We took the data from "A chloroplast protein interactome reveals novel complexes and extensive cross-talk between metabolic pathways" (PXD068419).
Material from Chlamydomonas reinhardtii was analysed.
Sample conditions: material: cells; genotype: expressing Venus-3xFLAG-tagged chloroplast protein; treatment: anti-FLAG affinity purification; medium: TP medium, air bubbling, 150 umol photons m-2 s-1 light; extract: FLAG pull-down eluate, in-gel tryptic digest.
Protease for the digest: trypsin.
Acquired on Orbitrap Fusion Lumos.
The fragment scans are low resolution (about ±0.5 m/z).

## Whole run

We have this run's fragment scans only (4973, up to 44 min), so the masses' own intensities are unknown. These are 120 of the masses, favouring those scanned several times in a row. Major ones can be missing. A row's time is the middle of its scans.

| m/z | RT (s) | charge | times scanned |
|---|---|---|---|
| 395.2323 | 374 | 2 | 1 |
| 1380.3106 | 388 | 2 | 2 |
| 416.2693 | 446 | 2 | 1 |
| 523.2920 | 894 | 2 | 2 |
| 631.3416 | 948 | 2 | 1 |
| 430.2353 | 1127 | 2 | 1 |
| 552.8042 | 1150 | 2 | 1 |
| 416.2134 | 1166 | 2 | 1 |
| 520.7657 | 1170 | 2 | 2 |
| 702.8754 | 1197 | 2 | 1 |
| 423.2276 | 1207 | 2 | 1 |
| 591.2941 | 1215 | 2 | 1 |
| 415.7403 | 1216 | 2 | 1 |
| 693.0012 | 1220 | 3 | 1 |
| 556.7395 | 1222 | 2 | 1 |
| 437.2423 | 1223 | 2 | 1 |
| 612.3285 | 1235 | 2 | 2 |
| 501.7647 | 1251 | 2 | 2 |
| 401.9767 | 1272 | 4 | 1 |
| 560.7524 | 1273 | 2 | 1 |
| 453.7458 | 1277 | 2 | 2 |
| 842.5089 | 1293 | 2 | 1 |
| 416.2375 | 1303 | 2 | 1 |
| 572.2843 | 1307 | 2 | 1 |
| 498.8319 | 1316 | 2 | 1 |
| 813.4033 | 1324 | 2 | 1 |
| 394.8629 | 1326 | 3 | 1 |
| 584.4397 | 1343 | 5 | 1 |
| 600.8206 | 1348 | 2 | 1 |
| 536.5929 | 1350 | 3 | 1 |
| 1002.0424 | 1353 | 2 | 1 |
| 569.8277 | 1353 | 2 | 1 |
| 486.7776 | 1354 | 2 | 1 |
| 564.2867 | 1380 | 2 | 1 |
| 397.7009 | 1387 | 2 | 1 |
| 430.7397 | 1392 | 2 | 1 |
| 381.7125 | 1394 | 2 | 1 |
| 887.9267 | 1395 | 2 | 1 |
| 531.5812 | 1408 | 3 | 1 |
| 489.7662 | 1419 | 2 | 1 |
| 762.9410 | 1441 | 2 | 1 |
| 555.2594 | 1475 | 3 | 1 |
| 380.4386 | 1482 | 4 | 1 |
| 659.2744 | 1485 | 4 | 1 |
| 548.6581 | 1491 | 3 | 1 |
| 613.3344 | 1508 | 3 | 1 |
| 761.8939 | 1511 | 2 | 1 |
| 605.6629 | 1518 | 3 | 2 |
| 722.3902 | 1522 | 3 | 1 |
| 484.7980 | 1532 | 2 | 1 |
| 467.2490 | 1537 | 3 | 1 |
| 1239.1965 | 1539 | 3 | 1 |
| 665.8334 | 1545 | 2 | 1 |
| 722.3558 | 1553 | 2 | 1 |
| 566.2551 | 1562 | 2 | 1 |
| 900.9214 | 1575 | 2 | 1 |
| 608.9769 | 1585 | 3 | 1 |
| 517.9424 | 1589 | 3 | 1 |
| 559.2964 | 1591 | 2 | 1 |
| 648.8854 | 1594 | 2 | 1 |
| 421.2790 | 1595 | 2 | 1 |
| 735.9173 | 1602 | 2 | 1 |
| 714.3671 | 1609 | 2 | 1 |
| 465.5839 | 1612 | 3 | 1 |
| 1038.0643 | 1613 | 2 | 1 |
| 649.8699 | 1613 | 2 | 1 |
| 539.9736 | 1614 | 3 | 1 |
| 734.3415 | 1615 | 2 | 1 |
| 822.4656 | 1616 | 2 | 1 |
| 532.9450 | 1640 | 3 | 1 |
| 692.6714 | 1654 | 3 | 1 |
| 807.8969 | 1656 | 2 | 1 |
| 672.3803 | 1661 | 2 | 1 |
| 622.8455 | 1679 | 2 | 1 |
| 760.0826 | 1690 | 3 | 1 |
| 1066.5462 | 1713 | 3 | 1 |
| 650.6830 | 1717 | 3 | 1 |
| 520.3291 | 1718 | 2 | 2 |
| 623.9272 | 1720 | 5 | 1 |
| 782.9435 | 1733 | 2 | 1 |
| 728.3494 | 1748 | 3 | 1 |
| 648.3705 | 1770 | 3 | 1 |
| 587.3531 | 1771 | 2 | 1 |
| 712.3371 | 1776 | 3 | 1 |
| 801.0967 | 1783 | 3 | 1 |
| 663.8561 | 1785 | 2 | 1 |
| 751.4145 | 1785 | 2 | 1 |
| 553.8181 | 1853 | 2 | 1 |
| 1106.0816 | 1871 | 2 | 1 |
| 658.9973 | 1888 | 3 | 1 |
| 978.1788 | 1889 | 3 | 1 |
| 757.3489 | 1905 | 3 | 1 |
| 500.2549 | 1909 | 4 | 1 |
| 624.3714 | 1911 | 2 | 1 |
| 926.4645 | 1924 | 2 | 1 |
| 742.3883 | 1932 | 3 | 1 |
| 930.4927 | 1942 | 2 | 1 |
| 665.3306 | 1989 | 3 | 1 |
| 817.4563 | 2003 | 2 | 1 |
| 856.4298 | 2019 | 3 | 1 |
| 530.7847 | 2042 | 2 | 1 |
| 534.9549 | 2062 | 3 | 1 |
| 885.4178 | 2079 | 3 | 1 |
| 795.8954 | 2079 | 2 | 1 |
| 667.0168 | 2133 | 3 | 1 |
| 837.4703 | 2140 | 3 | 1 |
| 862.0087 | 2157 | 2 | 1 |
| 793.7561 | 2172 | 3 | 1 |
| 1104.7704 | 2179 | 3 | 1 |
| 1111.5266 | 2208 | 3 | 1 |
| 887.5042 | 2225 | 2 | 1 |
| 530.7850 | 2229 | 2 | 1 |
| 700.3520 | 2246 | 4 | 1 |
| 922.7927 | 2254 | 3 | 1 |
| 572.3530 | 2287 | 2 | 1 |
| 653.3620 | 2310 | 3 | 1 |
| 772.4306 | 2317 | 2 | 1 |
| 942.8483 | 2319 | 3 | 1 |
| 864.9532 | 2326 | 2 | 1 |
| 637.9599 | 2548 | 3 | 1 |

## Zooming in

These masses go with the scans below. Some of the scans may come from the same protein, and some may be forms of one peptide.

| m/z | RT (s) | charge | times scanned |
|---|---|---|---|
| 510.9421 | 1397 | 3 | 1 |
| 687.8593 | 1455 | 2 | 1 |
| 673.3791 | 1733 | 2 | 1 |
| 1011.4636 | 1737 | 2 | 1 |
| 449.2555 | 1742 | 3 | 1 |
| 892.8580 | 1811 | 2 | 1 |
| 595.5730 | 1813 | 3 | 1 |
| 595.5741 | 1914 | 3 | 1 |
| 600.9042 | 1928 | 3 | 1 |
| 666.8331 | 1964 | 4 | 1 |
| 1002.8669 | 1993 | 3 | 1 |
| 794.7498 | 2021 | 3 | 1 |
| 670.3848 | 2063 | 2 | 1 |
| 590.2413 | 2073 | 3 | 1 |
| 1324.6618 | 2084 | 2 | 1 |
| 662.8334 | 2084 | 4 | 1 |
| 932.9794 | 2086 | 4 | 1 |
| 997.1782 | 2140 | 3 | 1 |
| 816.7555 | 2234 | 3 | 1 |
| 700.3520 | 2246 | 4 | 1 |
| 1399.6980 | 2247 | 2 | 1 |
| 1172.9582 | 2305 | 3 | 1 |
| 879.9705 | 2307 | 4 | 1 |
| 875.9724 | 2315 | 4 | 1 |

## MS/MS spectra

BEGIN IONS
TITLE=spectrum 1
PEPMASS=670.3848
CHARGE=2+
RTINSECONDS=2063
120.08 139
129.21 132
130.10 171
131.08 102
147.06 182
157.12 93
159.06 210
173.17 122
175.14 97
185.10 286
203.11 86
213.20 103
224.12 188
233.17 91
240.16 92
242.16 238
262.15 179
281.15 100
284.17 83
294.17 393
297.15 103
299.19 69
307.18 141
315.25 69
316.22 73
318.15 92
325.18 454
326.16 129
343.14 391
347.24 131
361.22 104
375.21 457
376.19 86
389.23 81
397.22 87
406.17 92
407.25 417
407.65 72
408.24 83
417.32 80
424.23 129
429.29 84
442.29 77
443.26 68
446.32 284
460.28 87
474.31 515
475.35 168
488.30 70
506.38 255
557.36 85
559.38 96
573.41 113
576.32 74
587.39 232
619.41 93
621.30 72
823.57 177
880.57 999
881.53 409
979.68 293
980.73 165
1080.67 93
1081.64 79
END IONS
Candidate sequences: {"GTTTVGGFLVLFK": 0.99}
Peak labels: imm. F 120.08 | y1-H2O 129.21 | y1-NH3 130.10 | y1 147.06 | b2 159.06 | b3-H2O 242.16 | y2 294.17 | b4-H2O 343.14 | b4 361.22 | y3-H2O 389.23 | y3 407.25 | b5-H2O 442.29 | b5 460.28 | y4-H2O 488.30 | y4 506.38 | y5 619.41 | y7 823.57 | y8 880.57 | y8 M+1 881.53 | y9 979.68 | y9 M+1 980.73 | y10 1080.67 | y10 M+1 1081.64

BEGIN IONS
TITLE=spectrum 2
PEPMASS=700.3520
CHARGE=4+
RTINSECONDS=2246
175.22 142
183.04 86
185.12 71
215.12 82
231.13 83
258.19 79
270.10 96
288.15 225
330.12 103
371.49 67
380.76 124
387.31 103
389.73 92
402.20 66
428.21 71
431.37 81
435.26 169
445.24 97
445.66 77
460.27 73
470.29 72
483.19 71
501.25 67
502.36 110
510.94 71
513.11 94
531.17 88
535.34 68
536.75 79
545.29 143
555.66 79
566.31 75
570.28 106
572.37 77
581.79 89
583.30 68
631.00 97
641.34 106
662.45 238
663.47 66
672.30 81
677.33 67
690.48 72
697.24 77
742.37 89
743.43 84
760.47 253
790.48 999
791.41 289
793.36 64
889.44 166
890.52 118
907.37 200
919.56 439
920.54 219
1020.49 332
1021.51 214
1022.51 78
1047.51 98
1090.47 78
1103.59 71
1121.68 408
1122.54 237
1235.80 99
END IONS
Candidate sequences: {"C[+57.0215]GTTVSATEISAVADTLTTEGAQVFLR": 0.90}
Peak labels: y1 175.22 | y2 288.15 | b8(2+) 389.73 | b4-H2O 402.20 | y3 435.26 | y8(2+) 460.27 | b5-H2O 501.25 | y5 662.45 | y5 M+1 663.47 | b7 677.33 | y7 790.48 | y7 M+1 791.41 | b9-H2O 889.44 | b9-H2O M+1 890.52 | b9 907.37 | y8 919.56 | y8 M+1 920.54 | b10 or y9 1020.49 | y10-H2O 1103.59 | y10 1121.68 | y10 M+1 1122.54

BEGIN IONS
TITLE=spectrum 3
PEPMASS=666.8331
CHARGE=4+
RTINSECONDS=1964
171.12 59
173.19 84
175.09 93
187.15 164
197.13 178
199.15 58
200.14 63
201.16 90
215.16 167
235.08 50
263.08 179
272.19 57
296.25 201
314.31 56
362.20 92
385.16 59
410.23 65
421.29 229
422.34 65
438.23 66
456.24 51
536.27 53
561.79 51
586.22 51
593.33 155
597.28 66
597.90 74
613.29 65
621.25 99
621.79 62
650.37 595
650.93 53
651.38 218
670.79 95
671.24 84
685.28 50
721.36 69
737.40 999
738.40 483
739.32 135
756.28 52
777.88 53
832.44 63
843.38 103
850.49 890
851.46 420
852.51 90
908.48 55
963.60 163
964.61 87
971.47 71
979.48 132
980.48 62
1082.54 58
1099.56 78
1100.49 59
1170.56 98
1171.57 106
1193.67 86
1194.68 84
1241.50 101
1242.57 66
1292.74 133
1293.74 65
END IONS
Candidate sequences: {"ITVAAQQSAHDAVM[+15.9949]DFILSGGDFVR": 0.99}
Peak labels: y1 175.09 | a2 187.15 | b2-H2O 197.13 | b2 215.16 | b3-H2O 296.25 | b3 314.31 | b4 385.16 | y3 421.29 | y3 M+1 422.34 | b5-H2O 438.23 | b5 456.24 | y4 536.27 | b11(2+) 561.79 | y5 593.33 | b12(2+) 597.28 | y11(2+) 613.29 | y6 650.37 | y7 737.40 | y7 M+1 738.40 | b15(2+) 777.88 | y8-H2O 832.44 | y8 850.49 | y9 963.60 | a10 979.48 | b12 1193.67 | b13 1292.74 | b13 M+1 1293.74

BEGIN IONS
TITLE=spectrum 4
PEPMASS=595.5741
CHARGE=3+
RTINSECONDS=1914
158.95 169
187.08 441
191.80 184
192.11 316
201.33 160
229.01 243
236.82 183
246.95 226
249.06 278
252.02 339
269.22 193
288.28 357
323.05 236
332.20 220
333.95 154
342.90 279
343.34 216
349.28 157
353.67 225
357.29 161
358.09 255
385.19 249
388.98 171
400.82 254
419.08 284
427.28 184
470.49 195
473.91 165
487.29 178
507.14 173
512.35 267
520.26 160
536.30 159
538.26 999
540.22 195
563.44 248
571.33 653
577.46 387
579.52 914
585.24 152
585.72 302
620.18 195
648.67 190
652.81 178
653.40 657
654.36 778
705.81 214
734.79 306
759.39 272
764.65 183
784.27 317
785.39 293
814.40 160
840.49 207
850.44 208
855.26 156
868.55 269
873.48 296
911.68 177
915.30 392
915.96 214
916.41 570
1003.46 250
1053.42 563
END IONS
Candidate sequences: {"YTSWM[+15.9949]NAMMDSFER": 0.75, "YTSWMNAM[+15.9949]MDSFER": 0.10}
Positional isomers that this scan does not fully resolve.
Peak labels (first sequence): imm. W 158.95 | b4-H2O or y4-H2O 520.26 | y4 or b4 538.26 | y5 653.40 | y6 784.27 | y7 915.30

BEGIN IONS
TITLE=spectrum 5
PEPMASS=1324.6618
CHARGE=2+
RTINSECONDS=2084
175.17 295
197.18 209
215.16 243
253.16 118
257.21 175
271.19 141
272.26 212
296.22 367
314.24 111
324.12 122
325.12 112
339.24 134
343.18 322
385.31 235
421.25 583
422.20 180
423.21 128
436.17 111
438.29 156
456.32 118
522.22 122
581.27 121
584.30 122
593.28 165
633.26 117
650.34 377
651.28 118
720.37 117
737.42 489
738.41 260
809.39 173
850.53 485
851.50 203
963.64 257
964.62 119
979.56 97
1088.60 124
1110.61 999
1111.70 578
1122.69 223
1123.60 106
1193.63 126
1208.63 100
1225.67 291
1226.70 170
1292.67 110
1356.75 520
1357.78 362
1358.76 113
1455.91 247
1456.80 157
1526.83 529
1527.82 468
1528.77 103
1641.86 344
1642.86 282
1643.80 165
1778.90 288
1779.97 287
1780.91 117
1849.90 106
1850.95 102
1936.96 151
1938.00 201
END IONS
Against scan 3, this peptide measures about 15.99 Da lighter. Shared peaks include that scan's b13, y1, y3, y5, y6, y7, y8 and y9.
Candidate sequences: {"ITVAAQQSAHDAVMDFILSGGDFVR": 0.99}
Peak labels: y1 175.17 | b2-H2O 197.18 | b2 215.16 | y2-NH3 257.21 | b3-H2O 296.22 | b3 314.24 | b4 385.31 | y3 421.25 | y3 M+1 422.20 | b5-H2O 438.29 | b5 456.32 | b6 584.30 | y5 593.28 | y6-NH3 633.26 | y6 650.34 | y6 M+1 651.28 | y7-NH3 720.37 | y7 737.42 | y7 M+1 738.41 | y8 850.53 | y8 M+1 851.50 | y9 963.64 | y9 M+1 964.62 | a10 979.56 | y10 1110.61 | y10 M+1 1111.70 | b11 1122.69 | b11 M+1 1123.60 | b12 1193.63 | y11-NH3 or y23-H2O(2+) 1208.63 | y11 1225.67 | y11 M+1 1226.70 | b13 1292.67 | y12 1356.75 | y12 M+1 1357.78 | y13 1455.91 | y13 M+1 1456.80 | y14 1526.83 | y14 M+1 1527.82 | y15 1641.86 | y15 M+1 1642.86 | y16 1778.90 | y16 M+1 1779.97 | y17 1849.90 | y17 M+1 1850.95 | y18 1936.96 | y18 M+1 1938.00

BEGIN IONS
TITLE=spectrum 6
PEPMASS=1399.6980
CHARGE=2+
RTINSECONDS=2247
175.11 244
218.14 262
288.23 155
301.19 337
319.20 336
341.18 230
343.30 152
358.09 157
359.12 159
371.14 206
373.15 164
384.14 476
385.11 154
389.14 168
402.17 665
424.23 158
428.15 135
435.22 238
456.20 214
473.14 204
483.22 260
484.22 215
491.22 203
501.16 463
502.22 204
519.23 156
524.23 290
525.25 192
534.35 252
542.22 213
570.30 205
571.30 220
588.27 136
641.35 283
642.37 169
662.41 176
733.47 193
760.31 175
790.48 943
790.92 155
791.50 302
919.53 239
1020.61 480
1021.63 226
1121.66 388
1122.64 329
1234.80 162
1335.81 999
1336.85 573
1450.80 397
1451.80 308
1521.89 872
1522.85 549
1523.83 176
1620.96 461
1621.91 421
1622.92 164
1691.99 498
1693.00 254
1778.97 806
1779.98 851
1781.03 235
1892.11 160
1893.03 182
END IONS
The same neutral mass as scan 2, at another charge and at about the same time. Shared peaks include scan 2's y1, y2, y3, y5, y7, y8 and y10.
Candidate sequences: {"C[+57.0215]GTTVSATEISAVADTLTTEGAQVFLR": 0.99}
Peak labels: y1 175.11 | b2 218.14 | y2 288.23 | b3-H2O 301.19 | b3 319.20 | b4-H2O 402.17 | y3 435.22 | a5 491.22 | b5 519.23 | y4 534.35 | b6-H2O 588.27 | y5 662.41 | y6 733.47 | b8-H2O 760.31 | y7 790.48 | y8 919.53 | y9 1020.61 | y9 M+1 1021.63 | y10 1121.66 | y10 M+1 1122.64 | y11 1234.80 | y12 1335.81 | y12 M+1 1336.85 | y13 1450.80 | y13 M+1 1451.80 | y14 1521.89 | y14 M+1 1522.85 | y15 1620.96 | y15 M+1 1621.91 | y16 1691.99 | y16 M+1 1693.00 | y17 1778.97 | y17 M+1 1779.98 | y18 1892.11 | y18 M+1 1893.03

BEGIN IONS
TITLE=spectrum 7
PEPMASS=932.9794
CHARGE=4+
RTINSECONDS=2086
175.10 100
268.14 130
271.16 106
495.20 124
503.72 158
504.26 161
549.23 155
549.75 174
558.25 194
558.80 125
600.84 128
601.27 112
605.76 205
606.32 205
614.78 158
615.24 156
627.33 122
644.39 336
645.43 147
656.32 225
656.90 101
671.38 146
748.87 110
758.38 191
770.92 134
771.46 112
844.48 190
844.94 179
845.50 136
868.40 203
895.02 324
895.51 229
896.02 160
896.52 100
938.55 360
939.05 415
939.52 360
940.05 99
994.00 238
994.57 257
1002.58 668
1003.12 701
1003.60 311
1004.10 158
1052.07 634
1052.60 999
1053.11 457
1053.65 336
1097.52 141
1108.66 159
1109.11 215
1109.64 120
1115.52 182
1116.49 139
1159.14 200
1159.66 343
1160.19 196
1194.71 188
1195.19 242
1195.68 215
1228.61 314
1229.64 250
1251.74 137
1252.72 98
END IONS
Candidate sequences: {"NGVDRNPDC[+57.0215]SLLATLVQSTFTQGVQLRNPPQFR": 0.99}
Peak labels: y1 175.10 | b3 271.16 | b10(2+) 558.25 | b11(2+) 614.78 | y5-NH3 627.33 | y5 644.39 | y5 M+1 645.43 | b6 656.32 | b12(2+) 671.38 | y6 758.38 | y13(2+) 770.92 | y14(2+) 844.48 | b8 868.40 | y15(2+) 895.02 | y16(2+) 938.55 | y17(2+) 1002.58 | y18(2+) 1052.07 | b10-H2O 1097.52 | y19(2+) 1108.66 | b10 1115.52 | b10 M+1 1116.49 | y20(2+) 1159.14 | y21(2+) 1194.71 | b11 1228.61 | b11 M+1 1229.64

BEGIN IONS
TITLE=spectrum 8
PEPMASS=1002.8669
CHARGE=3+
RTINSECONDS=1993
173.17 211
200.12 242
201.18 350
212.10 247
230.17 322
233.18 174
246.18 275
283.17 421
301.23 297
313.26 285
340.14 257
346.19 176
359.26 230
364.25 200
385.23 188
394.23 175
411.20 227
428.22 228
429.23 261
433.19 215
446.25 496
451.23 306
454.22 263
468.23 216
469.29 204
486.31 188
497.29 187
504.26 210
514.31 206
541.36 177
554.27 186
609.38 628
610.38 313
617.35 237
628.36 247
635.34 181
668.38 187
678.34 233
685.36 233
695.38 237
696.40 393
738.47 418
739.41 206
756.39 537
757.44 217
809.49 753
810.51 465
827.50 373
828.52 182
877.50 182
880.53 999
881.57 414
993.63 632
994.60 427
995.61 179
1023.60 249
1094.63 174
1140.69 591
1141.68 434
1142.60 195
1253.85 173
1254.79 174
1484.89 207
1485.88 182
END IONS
Candidate sequences: {"AGATQGPLPSKDLSGAAGSSLFLAAEYSIVK": 0.99}
Peak labels: b3 200.12 | y2 246.18 | b4-H2O 283.17 | b4 301.23 | y3 359.26 | b5-H2O 411.20 | b5 429.23 | y4 446.25 | b6-H2O 468.23 | b6 486.31 | y9(2+) 497.29 | y5 609.38 | y5 M+1 610.38 | a8 668.38 | b8-H2O 678.34 | b8 696.40 | y6 738.47 | y6 M+1 739.41 | y7 809.49 | y7 M+1 810.51 | y8 or b10 880.53 | y9 993.63 | y9 M+1 994.60 | y10 1140.69 | y10 M+1 1141.68 | y11 1253.85 | y14 1484.89 | y14 M+1 1485.88

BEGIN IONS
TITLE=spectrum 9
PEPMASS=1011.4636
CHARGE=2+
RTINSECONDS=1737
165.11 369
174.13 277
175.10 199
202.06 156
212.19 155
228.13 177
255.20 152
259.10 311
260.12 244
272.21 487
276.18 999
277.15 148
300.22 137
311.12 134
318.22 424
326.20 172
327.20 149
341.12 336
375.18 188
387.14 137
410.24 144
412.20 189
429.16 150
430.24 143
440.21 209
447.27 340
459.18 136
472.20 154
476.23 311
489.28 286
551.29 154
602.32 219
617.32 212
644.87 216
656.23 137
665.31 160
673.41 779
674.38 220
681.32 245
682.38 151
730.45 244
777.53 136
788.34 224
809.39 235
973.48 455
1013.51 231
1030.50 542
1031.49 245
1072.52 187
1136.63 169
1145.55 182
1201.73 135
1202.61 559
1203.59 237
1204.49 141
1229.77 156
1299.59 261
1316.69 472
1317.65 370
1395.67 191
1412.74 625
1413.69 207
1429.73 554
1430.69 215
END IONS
Candidate sequences: {"FQMSVINGDQNDAINCPR": 0.99}
Peak labels: y2-NH3 255.20 | b2-NH3 259.10 | y2 272.21 | b2 276.18 | y3 375.18 | y4-NH3 472.20 | b4-H2O 476.23 | y4 489.28 | y5 602.32 | y6 673.41 | y6 M+1 674.38 | y7 788.34 | y9-NH3 1013.51 | y9 1030.50 | y9 M+1 1031.49 | y10 1145.55 | y11 1202.61 | y11 M+1 1203.59 | y12-NH3 1299.59 | y12 1316.69 | y12 M+1 1317.65 | y13 1429.73 | y13 M+1 1430.69

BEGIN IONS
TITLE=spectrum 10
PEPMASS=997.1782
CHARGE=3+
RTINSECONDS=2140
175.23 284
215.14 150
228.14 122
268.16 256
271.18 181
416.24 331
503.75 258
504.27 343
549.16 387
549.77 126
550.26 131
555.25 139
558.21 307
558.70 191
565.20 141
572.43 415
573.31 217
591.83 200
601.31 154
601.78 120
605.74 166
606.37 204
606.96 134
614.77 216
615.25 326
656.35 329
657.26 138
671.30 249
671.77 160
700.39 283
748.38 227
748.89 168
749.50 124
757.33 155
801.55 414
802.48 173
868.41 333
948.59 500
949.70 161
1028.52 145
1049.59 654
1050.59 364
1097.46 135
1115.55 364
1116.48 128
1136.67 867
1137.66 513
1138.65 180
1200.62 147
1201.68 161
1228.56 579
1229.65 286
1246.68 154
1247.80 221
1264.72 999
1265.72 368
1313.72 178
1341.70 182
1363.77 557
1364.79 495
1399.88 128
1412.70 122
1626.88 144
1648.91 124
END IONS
Against scan 7, the neutral mass is about 739.38 Da lighter. Shared peaks include scan 7's b6, b8, b10, b10(2+), b11, b11(2+), b12(2+) and y1.
Candidate sequences: {"NGVDRNPDC[+57.0215]SLLATLVQSTFTQGVQLR": 0.99}
Peak labels: y1 175.23 | b3 271.18 | y3 416.24 | b10(2+) 558.21 | y5 572.43 | b11(2+) 615.25 | b6 656.35 | b6 M+1 657.26 | b12(2+) 671.30 | y6 700.39 | b14-H2O(2+) 748.38 | b14(2+) 757.33 | y7 801.55 | y7 M+1 802.48 | b8 868.41 | y8 948.59 | y8 M+1 949.70 | b9 1028.52 | y9 1049.59 | y9 M+1 1050.59 | b10-H2O 1097.46 | b10 1115.55 | b10 M+1 1116.48 | y10 1136.67 | y10 M+1 1137.66 | a11 or b22-H2O(2+) 1200.62 | b11 1228.56 | b11 M+1 1229.65 | y11-H2O 1246.68 | y11 1264.72 | y11 M+1 1265.72 | b12 1341.70 | y12 1363.77 | y12 M+1 1364.79 | b13 1412.70 | b15 1626.88 | y15 1648.91

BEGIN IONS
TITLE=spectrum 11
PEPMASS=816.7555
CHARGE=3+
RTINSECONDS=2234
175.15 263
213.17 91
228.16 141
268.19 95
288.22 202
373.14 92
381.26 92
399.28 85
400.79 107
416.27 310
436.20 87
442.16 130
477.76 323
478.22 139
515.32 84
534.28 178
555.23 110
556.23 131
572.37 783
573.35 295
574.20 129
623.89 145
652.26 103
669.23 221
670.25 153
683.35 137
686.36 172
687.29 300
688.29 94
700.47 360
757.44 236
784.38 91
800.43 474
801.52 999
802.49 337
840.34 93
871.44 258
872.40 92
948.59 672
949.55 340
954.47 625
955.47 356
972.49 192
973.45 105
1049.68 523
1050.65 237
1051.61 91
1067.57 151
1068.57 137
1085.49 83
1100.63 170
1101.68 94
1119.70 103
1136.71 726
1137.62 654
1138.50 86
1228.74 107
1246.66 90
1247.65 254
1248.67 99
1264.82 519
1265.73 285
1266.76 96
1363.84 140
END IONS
Against scan 10, this peptide measures about 541.27 Da lighter. Shared peaks include that scan's y5, y6, y7, y8, y9, y10, y11 and y12. Shifted by that mass: scan 10's b11 to 687.29 (b6 here), b12 to 800.43 (b7 here), b13 to 871.44 (b8 here), b15 to 1085.49 (b10 here).
Candidate sequences: {"NPDC[+57.0215]SLLATLVQSTFTQGVQLR": 0.99}
Peak labels: y1 175.15 | y2 288.22 | y3-NH3 399.28 | y3 416.27 | y4 515.32 | b5-H2O 556.23 | y5 572.37 | y5 M+1 573.35 | y11-H2O(2+) 623.89 | b6-H2O 669.23 | b6 687.29 | b6 M+1 688.29 | y6 700.47 | b7 800.43 | y7 801.52 | y7 M+1 802.49 | b8 871.44 | b8 M+1 872.40 | y8 948.59 | y8 M+1 949.55 | b9-H2O 954.47 | b9-H2O M+1 955.47 | b9 972.49 | b9 M+1 973.45 | y9 1049.68 | y9 M+1 1050.65 | b10-H2O 1067.57 | b10 1085.49 | y10 1136.71 | y11-H2O 1246.66 | y11-NH3 1247.65 | y11-NH3 M+1 1248.67 | y11 1264.82 | y11 M+1 1265.73 | y12 1363.84

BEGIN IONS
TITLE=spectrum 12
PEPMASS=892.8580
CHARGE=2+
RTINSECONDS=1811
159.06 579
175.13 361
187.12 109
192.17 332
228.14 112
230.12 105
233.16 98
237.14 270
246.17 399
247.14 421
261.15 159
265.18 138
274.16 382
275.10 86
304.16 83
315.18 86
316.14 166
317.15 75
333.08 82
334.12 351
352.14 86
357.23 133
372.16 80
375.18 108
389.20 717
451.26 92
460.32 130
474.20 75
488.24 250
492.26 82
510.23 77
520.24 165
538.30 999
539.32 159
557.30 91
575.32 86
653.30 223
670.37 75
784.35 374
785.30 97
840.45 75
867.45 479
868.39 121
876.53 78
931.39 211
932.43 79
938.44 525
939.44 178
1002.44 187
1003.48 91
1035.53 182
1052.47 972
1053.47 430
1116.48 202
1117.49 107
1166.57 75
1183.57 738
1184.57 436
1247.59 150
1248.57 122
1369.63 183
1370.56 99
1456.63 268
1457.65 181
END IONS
Candidate sequences: {"YTSWMNAM[+15.9949]MDSFER": 0.95}
Peak labels: imm. W 159.06 | y1 175.13 | a2 237.14 | b2-H2O 247.14 | b2 265.18 | y2 304.16 | b3-H2O 334.12 | b3 352.14 | y3 451.26 | a4 510.23 | b4-H2O or y4-H2O 520.24 | y4 or b4 538.30 | y5 653.30 | y6 784.35 | y6 M+1 785.30 | y7 931.39 | y7 M+1 932.43 | y8 1002.44 | y8 M+1 1003.48 | y9 1116.48 | y9 M+1 1117.49 | y10 1247.59 | y10 M+1 1248.57

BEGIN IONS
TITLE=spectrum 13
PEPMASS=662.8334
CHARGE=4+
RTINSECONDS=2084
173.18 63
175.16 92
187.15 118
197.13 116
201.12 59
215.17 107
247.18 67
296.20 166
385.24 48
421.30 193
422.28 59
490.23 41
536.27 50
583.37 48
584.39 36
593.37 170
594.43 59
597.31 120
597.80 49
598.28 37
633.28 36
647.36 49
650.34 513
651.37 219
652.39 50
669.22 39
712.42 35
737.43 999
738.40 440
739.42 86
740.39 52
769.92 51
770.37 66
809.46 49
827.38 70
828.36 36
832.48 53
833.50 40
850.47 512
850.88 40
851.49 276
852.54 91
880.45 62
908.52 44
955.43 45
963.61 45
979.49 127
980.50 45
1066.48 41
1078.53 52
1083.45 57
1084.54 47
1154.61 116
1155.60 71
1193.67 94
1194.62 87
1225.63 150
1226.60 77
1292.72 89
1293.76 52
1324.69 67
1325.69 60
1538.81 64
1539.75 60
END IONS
The same neutral mass as scan 5, in a different charge state and at about the same time. Shared peaks include scan 5's y1, y3, y5, y6, y7, y8, y9 and y11.
Candidate sequences: {"ITVAAQQSAHDAVMDFILSGGDFVR": 0.99}
Peak labels: y1 175.16 | a2 187.15 | b2-H2O 197.13 | b2 215.17 | b3-H2O 296.20 | b4 385.24 | y3 421.30 | y3 M+1 422.28 | y4 536.27 | b6 584.39 | y5 593.37 | y5 M+1 594.43 | b12(2+) 597.31 | y6-NH3 633.28 | y6 650.34 | y6 M+1 651.37 | y7 737.43 | y7 M+1 738.40 | b15(2+) 769.92 | y8-H2O 832.48 | y8 850.47 | y9 963.61 | a10 979.49 | b12 1193.67 | b12 M+1 1194.62 | y11 1225.63 | y11 M+1 1226.60 | b13 1292.72 | b13 M+1 1293.76 | b15 1538.81 | b15 M+1 1539.75

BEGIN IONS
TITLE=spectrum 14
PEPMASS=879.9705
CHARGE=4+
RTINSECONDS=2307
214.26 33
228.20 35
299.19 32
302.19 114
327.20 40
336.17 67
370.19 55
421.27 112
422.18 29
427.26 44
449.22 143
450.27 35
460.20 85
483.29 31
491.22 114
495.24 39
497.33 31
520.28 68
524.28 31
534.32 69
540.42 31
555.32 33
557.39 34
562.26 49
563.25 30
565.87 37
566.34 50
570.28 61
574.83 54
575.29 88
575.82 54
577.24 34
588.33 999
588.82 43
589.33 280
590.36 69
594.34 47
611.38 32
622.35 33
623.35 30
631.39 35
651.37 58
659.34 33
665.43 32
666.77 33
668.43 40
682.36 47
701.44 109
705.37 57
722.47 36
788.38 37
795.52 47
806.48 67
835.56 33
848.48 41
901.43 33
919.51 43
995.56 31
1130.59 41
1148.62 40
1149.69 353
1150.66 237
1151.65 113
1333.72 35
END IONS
Candidate sequences: {"TSM[+15.9949]IAGQTLQTLALQGGVVNLAAIPGFFLPPSC[+57.0215]K": 0.90}
Peak labels: b3 336.17 | a4 421.27 | b4 449.22 | b4 M+1 450.27 | b9(2+) 460.20 | y4 491.22 | b5 520.28 | y5-H2O 570.28 | b6 577.24 | y5 588.33 | y6 701.44 | b7 705.37 | b8-H2O 788.38 | b8 806.48 | y7 848.48 | b9 919.51 | y8 995.56 | b11-H2O 1130.59 | b11 1148.62 | y10 1149.69 | y10 M+1 1150.66 | y12 1333.72

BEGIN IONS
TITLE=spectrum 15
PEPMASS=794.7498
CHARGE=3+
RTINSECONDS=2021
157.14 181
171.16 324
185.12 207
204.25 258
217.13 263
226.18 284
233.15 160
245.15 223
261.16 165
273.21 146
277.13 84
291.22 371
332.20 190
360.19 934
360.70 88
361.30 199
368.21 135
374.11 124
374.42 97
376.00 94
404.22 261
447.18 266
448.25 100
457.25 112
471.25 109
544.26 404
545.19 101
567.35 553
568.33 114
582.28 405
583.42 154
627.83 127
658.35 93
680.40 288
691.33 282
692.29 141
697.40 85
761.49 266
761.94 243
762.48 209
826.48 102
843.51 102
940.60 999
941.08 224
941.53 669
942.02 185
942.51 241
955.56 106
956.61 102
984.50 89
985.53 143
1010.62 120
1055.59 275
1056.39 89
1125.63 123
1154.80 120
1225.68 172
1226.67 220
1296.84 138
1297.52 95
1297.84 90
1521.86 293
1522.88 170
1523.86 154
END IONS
Candidate sequences: {"AVFPSPFDPKAAVDPYLYLSGK": 0.99}
Peak labels: b2 171.16 | y2 204.25 | y3-H2O 273.21 | y3 291.22 | y4 404.22 | b10(2+) 544.26 | y5 567.35 | y5 M+1 568.33 | y17(3+) 627.83 | y6 680.40 | y14(2+) or b15-H2O(2+) 761.49 | y7-NH3 826.48 | y7 843.51 | y8 940.60 | y17(2+) 941.08 | y18(2+) 984.50 | y9 1055.59 | y9 M+1 1056.39 | y11 1225.68 | y12 1296.84 | y14 1521.86 | y14 M+1 1522.88

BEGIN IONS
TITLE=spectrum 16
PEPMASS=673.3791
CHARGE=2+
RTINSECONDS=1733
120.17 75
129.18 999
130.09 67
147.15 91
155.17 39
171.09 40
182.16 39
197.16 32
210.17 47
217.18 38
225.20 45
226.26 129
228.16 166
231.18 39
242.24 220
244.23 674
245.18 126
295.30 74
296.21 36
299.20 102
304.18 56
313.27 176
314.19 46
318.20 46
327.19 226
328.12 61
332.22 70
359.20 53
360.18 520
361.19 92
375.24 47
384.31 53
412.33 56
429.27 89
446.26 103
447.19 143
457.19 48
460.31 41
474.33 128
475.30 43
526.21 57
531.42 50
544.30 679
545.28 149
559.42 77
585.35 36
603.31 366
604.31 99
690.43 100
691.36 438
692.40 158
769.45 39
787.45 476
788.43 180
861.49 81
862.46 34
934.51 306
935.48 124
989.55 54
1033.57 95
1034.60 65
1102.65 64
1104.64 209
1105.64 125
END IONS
Candidate sequences: {"LKAVFPSPFDPK": 0.99}
Peak labels: imm. F 120.17 | y1-H2O 129.18 | y1 147.15 | b2-NH3 225.20 | y2-H2O 226.26 | b2 242.24 | y2 244.23 | b3-H2O 295.30 | b3 313.27 | y3 359.20 | a4 384.31 | b4 412.33 | a5 531.42 | b5 559.42 | y5-H2O 585.35 | y5 603.31 | y5 M+1 604.31 | y6 690.43 | y7-H2O 769.45 | y7 787.45 | y7 M+1 788.43 | y8 934.51 | y8 M+1 935.48 | y9 1033.57 | y9 M+1 1034.60 | b10 1102.65 | y10 1104.64 | y10 M+1 1105.64

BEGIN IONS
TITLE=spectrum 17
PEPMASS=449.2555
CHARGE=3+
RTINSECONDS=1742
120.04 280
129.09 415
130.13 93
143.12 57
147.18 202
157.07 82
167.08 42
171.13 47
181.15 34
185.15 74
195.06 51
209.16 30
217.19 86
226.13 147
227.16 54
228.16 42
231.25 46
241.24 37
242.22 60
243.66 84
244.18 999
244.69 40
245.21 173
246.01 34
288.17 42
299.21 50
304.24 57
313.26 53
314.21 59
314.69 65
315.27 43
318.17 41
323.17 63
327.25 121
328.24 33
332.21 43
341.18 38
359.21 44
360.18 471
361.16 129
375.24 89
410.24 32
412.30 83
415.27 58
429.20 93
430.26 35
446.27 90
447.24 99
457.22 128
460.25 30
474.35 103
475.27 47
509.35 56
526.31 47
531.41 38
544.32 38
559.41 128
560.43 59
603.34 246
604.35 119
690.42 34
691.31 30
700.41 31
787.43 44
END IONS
The same neutral mass as scan 16, in a different charge state and at about the same time. Shared peaks include that scan's b4, b5, y1, y2, y3, y5, y6 and y7.
Candidate sequences: {"LKAVFPSPFDPK": 0.99}
Peak labels: imm. F 120.04 | y1-H2O 129.09 | y1 147.18 | b3(2+) 157.07 | y2-H2O 226.13 | b2 242.22 | y2 244.18 | b3 313.26 | y3-H2O 341.18 | y3 359.21 | b4 412.30 | b5 559.41 | b5 M+1 560.43 | y5 603.34 | y5 M+1 604.35 | y6 690.42 | y7 787.43

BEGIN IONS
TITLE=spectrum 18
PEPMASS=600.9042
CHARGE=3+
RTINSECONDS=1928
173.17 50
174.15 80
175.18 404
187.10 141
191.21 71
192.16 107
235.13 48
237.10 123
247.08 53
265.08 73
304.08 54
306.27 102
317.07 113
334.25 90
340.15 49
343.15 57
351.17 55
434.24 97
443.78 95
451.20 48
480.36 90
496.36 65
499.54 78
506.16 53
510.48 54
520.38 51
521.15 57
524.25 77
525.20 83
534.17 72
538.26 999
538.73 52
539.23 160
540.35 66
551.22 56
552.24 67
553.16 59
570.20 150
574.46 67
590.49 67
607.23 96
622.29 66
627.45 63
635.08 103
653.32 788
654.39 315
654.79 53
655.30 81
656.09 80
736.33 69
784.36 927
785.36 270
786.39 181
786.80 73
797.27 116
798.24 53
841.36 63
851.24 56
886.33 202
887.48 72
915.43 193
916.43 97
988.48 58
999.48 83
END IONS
Against scan 12, the neutral mass is about 15.99 Da heavier. Shared peaks include scan 12's b2, y1, y3, y5 and y6.
Candidate sequences: {"YTSW[+15.9949]M[+15.9949]NAMMDSFER": 0.95}
Peak labels: y1 175.18 | a2 237.10 | b2 265.08 | b3-H2O 334.25 | y3-NH3 434.24 | b7(2+) 443.78 | y3 451.20 | y4 538.26 | y5 653.32 | y5 M+1 654.39 | y6 784.36 | y6 M+1 785.36 | b6-H2O 797.27 | b7 886.33 | b7 M+1 887.48 | y7 915.43 | y7 M+1 916.43

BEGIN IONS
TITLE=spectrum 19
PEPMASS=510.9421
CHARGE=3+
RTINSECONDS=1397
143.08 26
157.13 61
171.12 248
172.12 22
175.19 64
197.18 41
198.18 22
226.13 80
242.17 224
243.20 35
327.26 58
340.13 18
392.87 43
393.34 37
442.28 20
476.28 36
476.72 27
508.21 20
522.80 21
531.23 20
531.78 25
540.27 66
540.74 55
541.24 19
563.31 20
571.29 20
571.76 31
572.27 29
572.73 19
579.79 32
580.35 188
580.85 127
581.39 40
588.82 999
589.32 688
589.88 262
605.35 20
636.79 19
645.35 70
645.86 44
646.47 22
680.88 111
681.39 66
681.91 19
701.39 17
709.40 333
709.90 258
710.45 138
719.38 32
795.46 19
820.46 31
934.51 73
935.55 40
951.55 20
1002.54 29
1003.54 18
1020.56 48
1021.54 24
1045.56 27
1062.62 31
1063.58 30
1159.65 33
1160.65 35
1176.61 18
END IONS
Candidate sequences: {"LGAIPQNTNYQRR": 0.99}
Peak labels: a2 143.08 | y1-H2O 157.13 | b2 171.12 | y1 175.19 | b3 242.17 | a4 327.26 | y7(2+) 476.28 | y8(2+) 540.27 | y9-H2O(2+) 579.79 | b6 580.35 | y9(2+) 588.82 | y10(2+) 645.35 | y11(2+) 680.88 | y12(2+) 709.40 | y5-NH3 719.38 | b8 795.46 | y6-NH3 820.46 | y7-NH3 934.51 | y7-NH3 M+1 935.55 | y7 951.55 | y9 1176.61

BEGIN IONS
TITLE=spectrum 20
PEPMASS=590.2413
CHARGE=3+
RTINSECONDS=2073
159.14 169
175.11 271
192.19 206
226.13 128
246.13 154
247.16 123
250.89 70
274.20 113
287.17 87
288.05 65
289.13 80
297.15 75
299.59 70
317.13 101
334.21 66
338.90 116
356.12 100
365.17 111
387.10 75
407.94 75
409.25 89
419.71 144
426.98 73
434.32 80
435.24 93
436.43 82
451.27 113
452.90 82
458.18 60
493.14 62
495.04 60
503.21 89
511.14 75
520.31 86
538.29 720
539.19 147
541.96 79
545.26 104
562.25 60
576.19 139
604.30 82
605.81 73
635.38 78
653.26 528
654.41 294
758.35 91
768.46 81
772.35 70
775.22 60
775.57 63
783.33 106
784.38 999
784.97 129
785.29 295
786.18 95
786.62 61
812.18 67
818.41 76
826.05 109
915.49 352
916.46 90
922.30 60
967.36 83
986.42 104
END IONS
Relative to scan 12, the neutral mass is about 16.00 Da lighter. Shared peaks include that scan's y1, y3, y5 and y6. Moved by the same mass: that scan's y7 to 915.49, y8 to 986.42.
Candidate sequences: {"YTSWMNAMMDSFER": 0.99}
Peak labels: imm. W 159.14 | y1 175.11 | y3(2+) 226.13 | y2-NH3 287.17 | b3-H2O 334.21 | y3-NH3 434.32 | y3 451.27 | y7(2+) 458.18 | y4-H2O or b4-H2O 520.31 | y4 or b4 538.29 | y5-H2O 635.38 | y5 653.26 | y5 M+1 654.41 | b6 783.33 | y6 784.38 | y7 915.49 | y7 M+1 916.46 | b8-H2O 967.36 | y8 986.42

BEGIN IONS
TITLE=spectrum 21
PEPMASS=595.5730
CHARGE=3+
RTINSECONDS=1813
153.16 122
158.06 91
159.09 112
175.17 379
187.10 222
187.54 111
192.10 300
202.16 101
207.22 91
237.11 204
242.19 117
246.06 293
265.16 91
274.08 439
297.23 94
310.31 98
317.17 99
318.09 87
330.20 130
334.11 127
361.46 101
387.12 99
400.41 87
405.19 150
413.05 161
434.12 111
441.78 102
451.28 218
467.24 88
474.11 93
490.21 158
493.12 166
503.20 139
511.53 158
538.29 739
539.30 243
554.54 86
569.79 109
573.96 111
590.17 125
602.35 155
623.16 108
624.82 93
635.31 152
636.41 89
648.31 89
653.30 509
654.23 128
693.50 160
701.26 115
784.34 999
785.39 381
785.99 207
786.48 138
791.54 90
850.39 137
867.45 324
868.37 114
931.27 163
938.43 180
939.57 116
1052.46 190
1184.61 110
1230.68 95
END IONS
The same neutral mass as scan 12, at another charge and at about the same time. The peaks in common include that scan's b2, y1, y3, y5, y6 and y7.
Candidate sequences: {"YTSWMNAM[+15.9949]MDSFER": 0.65, "YTSWM[+15.9949]NAMMDSFER": 0.25, "YTSWMNAMM[+15.9949]DSFER": 0.05}
Positional isomers that this scan does not fully resolve.
Peak labels (first sequence): imm. W 159.09 | y1 175.17 | a2 237.11 | b2 265.16 | b3-H2O 334.11 | y3 451.28 | y4 or b4 538.29 | y5-H2O 635.31 | y5 653.30 | y5 M+1 654.23 | y6 784.34 | y6 M+1 785.39 | y7 931.27

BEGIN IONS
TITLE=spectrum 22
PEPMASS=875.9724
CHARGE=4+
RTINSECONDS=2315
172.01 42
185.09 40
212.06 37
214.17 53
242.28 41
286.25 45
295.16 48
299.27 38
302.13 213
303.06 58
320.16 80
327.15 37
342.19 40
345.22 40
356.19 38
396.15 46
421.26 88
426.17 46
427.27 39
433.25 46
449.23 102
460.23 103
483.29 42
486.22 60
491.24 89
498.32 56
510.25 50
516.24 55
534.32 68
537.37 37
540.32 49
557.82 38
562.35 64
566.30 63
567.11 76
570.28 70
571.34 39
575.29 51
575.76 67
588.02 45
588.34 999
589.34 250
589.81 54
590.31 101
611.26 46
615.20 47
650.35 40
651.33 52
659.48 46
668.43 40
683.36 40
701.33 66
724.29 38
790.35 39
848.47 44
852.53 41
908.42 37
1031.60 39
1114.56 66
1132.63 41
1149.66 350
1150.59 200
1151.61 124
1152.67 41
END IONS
Against scan 14, this peptide measures about 15.99 Da lighter. Shared peaks include that scan's y4, y5, y6, y7 and y10. Shifted by that mass: scan 14's b3 to 320.16, b4 to 433.25, b8 to 790.35, b11 to 1132.63.
Candidate sequences: {"TSMIAGQTLQTLALQGGVVNLAAIPGFFLPPSC[+57.0215]K": 0.90}
Peak labels: b3-H2O 302.13 | b3 320.16 | b4 433.25 | b5-H2O 486.22 | y4 491.24 | y8(2+) 498.32 | y5-H2O 570.28 | y10(2+) 575.29 | y5 588.34 | y5 M+1 589.34 | y6-H2O 683.36 | y6 701.33 | b8 790.35 | y7 848.47 | b10 1031.60 | b11-H2O 1114.56 | b11 1132.63 | y10 1149.66 | y10 M+1 1150.59

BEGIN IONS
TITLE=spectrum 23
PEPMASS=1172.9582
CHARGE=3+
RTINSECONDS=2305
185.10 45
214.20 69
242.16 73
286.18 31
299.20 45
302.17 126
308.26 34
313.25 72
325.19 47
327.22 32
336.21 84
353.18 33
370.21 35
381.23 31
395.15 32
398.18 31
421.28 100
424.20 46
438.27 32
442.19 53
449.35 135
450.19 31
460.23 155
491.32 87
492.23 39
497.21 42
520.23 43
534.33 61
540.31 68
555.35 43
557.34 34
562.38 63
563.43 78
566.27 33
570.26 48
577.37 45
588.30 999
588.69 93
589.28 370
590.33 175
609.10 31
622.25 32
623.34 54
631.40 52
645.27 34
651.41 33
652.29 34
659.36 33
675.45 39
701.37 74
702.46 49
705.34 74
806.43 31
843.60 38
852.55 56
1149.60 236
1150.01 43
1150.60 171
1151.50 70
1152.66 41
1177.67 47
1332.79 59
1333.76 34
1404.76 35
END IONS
Same neutral mass as scan 14, in a different charge state and at about the same time. Recurring here: scan 14's b6, b7, b8, b9(2+), y4, y5, y6 and y10.
Candidate sequences: {"TSM[+15.9949]IAGQTLQTLALQGGVVNLAAIPGFFLPPSC[+57.0215]K": 0.90}
Peak labels: a3 308.26 | b3 336.21 | a4 421.28 | b4 449.35 | b4 M+1 450.19 | b9(2+) 460.23 | y4 491.32 | y4 M+1 492.23 | b5 520.23 | y5-H2O 570.26 | b6 577.37 | y5 588.30 | y6 701.37 | b7 705.34 | b8 806.43 | y10 1149.60 | b13 1332.79 | y13 1404.76

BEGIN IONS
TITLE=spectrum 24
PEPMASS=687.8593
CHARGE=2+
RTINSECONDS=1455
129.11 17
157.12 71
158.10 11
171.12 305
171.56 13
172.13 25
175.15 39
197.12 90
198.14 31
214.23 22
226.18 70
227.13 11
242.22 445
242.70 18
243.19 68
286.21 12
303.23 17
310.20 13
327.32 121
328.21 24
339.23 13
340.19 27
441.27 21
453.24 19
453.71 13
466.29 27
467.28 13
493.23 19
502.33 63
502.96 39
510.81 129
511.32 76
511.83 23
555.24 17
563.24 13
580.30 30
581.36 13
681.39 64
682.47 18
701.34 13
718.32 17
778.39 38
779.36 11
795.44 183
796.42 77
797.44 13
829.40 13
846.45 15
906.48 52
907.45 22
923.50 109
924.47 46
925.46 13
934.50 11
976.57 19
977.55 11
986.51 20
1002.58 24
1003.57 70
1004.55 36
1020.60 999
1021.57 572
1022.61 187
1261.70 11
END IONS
Compared with scan 19, this peptide measures about 156.10 Da lighter. Recurring here: that scan's b2, b3 and y1. Moved by the same mass, divided by the ion's charge: scan 19's y7 to 795.44 (y6 here), y9 to 1020.60 (y8 here), y9(2+) to 510.81 (y8(2+) here).
Candidate sequences: {"LGAIPQNTNYQR": 0.99}
Peak labels: y1-H2O 157.12 | b2 171.12 | y1 175.15 | a3 214.23 | b3 242.22 | y2 303.23 | a4 327.32 | y3 466.29 | y8(2+) 510.81 | y4 580.30 | y4 M+1 581.36 | y5 681.39 | y5 M+1 682.47 | y6 795.44 | y6 M+1 796.42 | y7-NH3 906.48 | y7-NH3 M+1 907.45 | y7 923.50 | y7 M+1 924.47 | y8-H2O 1002.58 | y8-NH3 1003.57 | y8-NH3 M+1 1004.55 | y8 1020.60 | y8 M+1 1021.57

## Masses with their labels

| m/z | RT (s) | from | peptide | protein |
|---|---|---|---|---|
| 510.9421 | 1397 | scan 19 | LGAIPQNTNYQRR | Pherophorin domain-containing protein (A0A2K3DMI5) |
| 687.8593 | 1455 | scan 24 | LGAIPQNTNYQR | Pherophorin domain-containing protein (A0A2K3DMI5) |
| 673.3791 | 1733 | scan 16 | LKAVFPSPFDPK | Pherophorin domain-containing protein (A0A2K3DMI5) |
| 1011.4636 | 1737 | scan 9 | FQMSVINGDQNDAINCPR | Pherophorin domain-containing protein (A0A2K3DMI5) |
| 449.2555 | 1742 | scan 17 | LKAVFPSPFDPK | Pherophorin domain-containing protein (A0A2K3DMI5) |
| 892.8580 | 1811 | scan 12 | YTSWMNAM[+15.9949]MDSFER | Pherophorin domain-containing protein (A0A2K3DMI5) |
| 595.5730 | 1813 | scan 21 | YTSWMNAM[+15.9949]MDSFER (site uncertain) | Pherophorin domain-containing protein (A0A2K3DMI5) |
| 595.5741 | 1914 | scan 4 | YTSWM[+15.9949]NAMMDSFER (site uncertain) | Pherophorin domain-containing protein (A0A2K3DMI5) |
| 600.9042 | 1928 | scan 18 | YTSW[+15.9949]M[+15.9949]NAMMDSFER | Pherophorin domain-containing protein (A0A2K3DMI5) |
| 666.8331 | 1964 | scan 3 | ITVAAQQSAHDAVM[+15.9949]DFILSGGDFVR | Pherophorin domain-containing protein (A0A2K3DMI5) |
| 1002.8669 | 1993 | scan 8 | AGATQGPLPSKDLSGAAGSSLFLAAEYSIVK | Pherophorin domain-containing protein (A0A2K3DMI5) |
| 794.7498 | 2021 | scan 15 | AVFPSPFDPKAAVDPYLYLSGK | Pherophorin domain-containing protein (A0A2K3DMI5) |
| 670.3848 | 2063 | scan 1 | GTTTVGGFLVLFK | Pherophorin domain-containing protein (A0A2K3DMI5) |
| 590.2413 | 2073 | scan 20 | YTSWMNAMMDSFER | Pherophorin domain-containing protein (A0A2K3DMI5) |
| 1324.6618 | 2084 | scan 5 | ITVAAQQSAHDAVMDFILSGGDFVR | Pherophorin domain-containing protein (A0A2K3DMI5) |
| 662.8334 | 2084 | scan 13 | ITVAAQQSAHDAVMDFILSGGDFVR | Pherophorin domain-containing protein (A0A2K3DMI5) |
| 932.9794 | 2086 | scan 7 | NGVDRNPDC[+57.0215]SLLATLVQSTFTQGVQLRNPPQFR | Pherophorin domain-containing protein (A0A2K3DMI5) |
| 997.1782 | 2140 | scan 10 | NGVDRNPDC[+57.0215]SLLATLVQSTFTQGVQLR | Pherophorin domain-containing protein (A0A2K3DMI5) |
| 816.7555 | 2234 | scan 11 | NPDC[+57.0215]SLLATLVQSTFTQGVQLR | Pherophorin domain-containing protein (A0A2K3DMI5) |
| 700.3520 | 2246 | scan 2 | C[+57.0215]GTTVSATEISAVADTLTTEGAQVFLR | Pherophorin domain-containing protein (A0A2K3DMI5) |
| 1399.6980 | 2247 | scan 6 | C[+57.0215]GTTVSATEISAVADTLTTEGAQVFLR | Pherophorin domain-containing protein (A0A2K3DMI5) |
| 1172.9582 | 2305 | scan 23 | TSM[+15.9949]IAGQTLQTLALQGGVVNLAAIPGFFLPPSC[+57.0215]K | Pherophorin domain-containing protein (A0A2K3DMI5) |
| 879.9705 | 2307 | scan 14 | TSM[+15.9949]IAGQTLQTLALQGGVVNLAAIPGFFLPPSC[+57.0215]K | Pherophorin domain-containing protein (A0A2K3DMI5) |
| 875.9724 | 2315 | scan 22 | TSMIAGQTLQTLALQGGVVNLAAIPGFFLPPSC[+57.0215]K | Pherophorin domain-containing protein (A0A2K3DMI5) |

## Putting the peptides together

- Scans 1, 2, 3, 4, 5, 6, 7, 8, 9, 10, 11, 12, 13, 14, 15, 16, 17, 18, 19, 20, 21, 22, 23 and 24: 14 peptides of Pherophorin domain-containing protein (CHLRE_06g258800v5, A0A2K3DMI5). These scans cover residues 116-128, 233-263, 283-316, 578-590, 673-732, 856-887, 1175-1199 and 1221-1244 of its 1259 residues.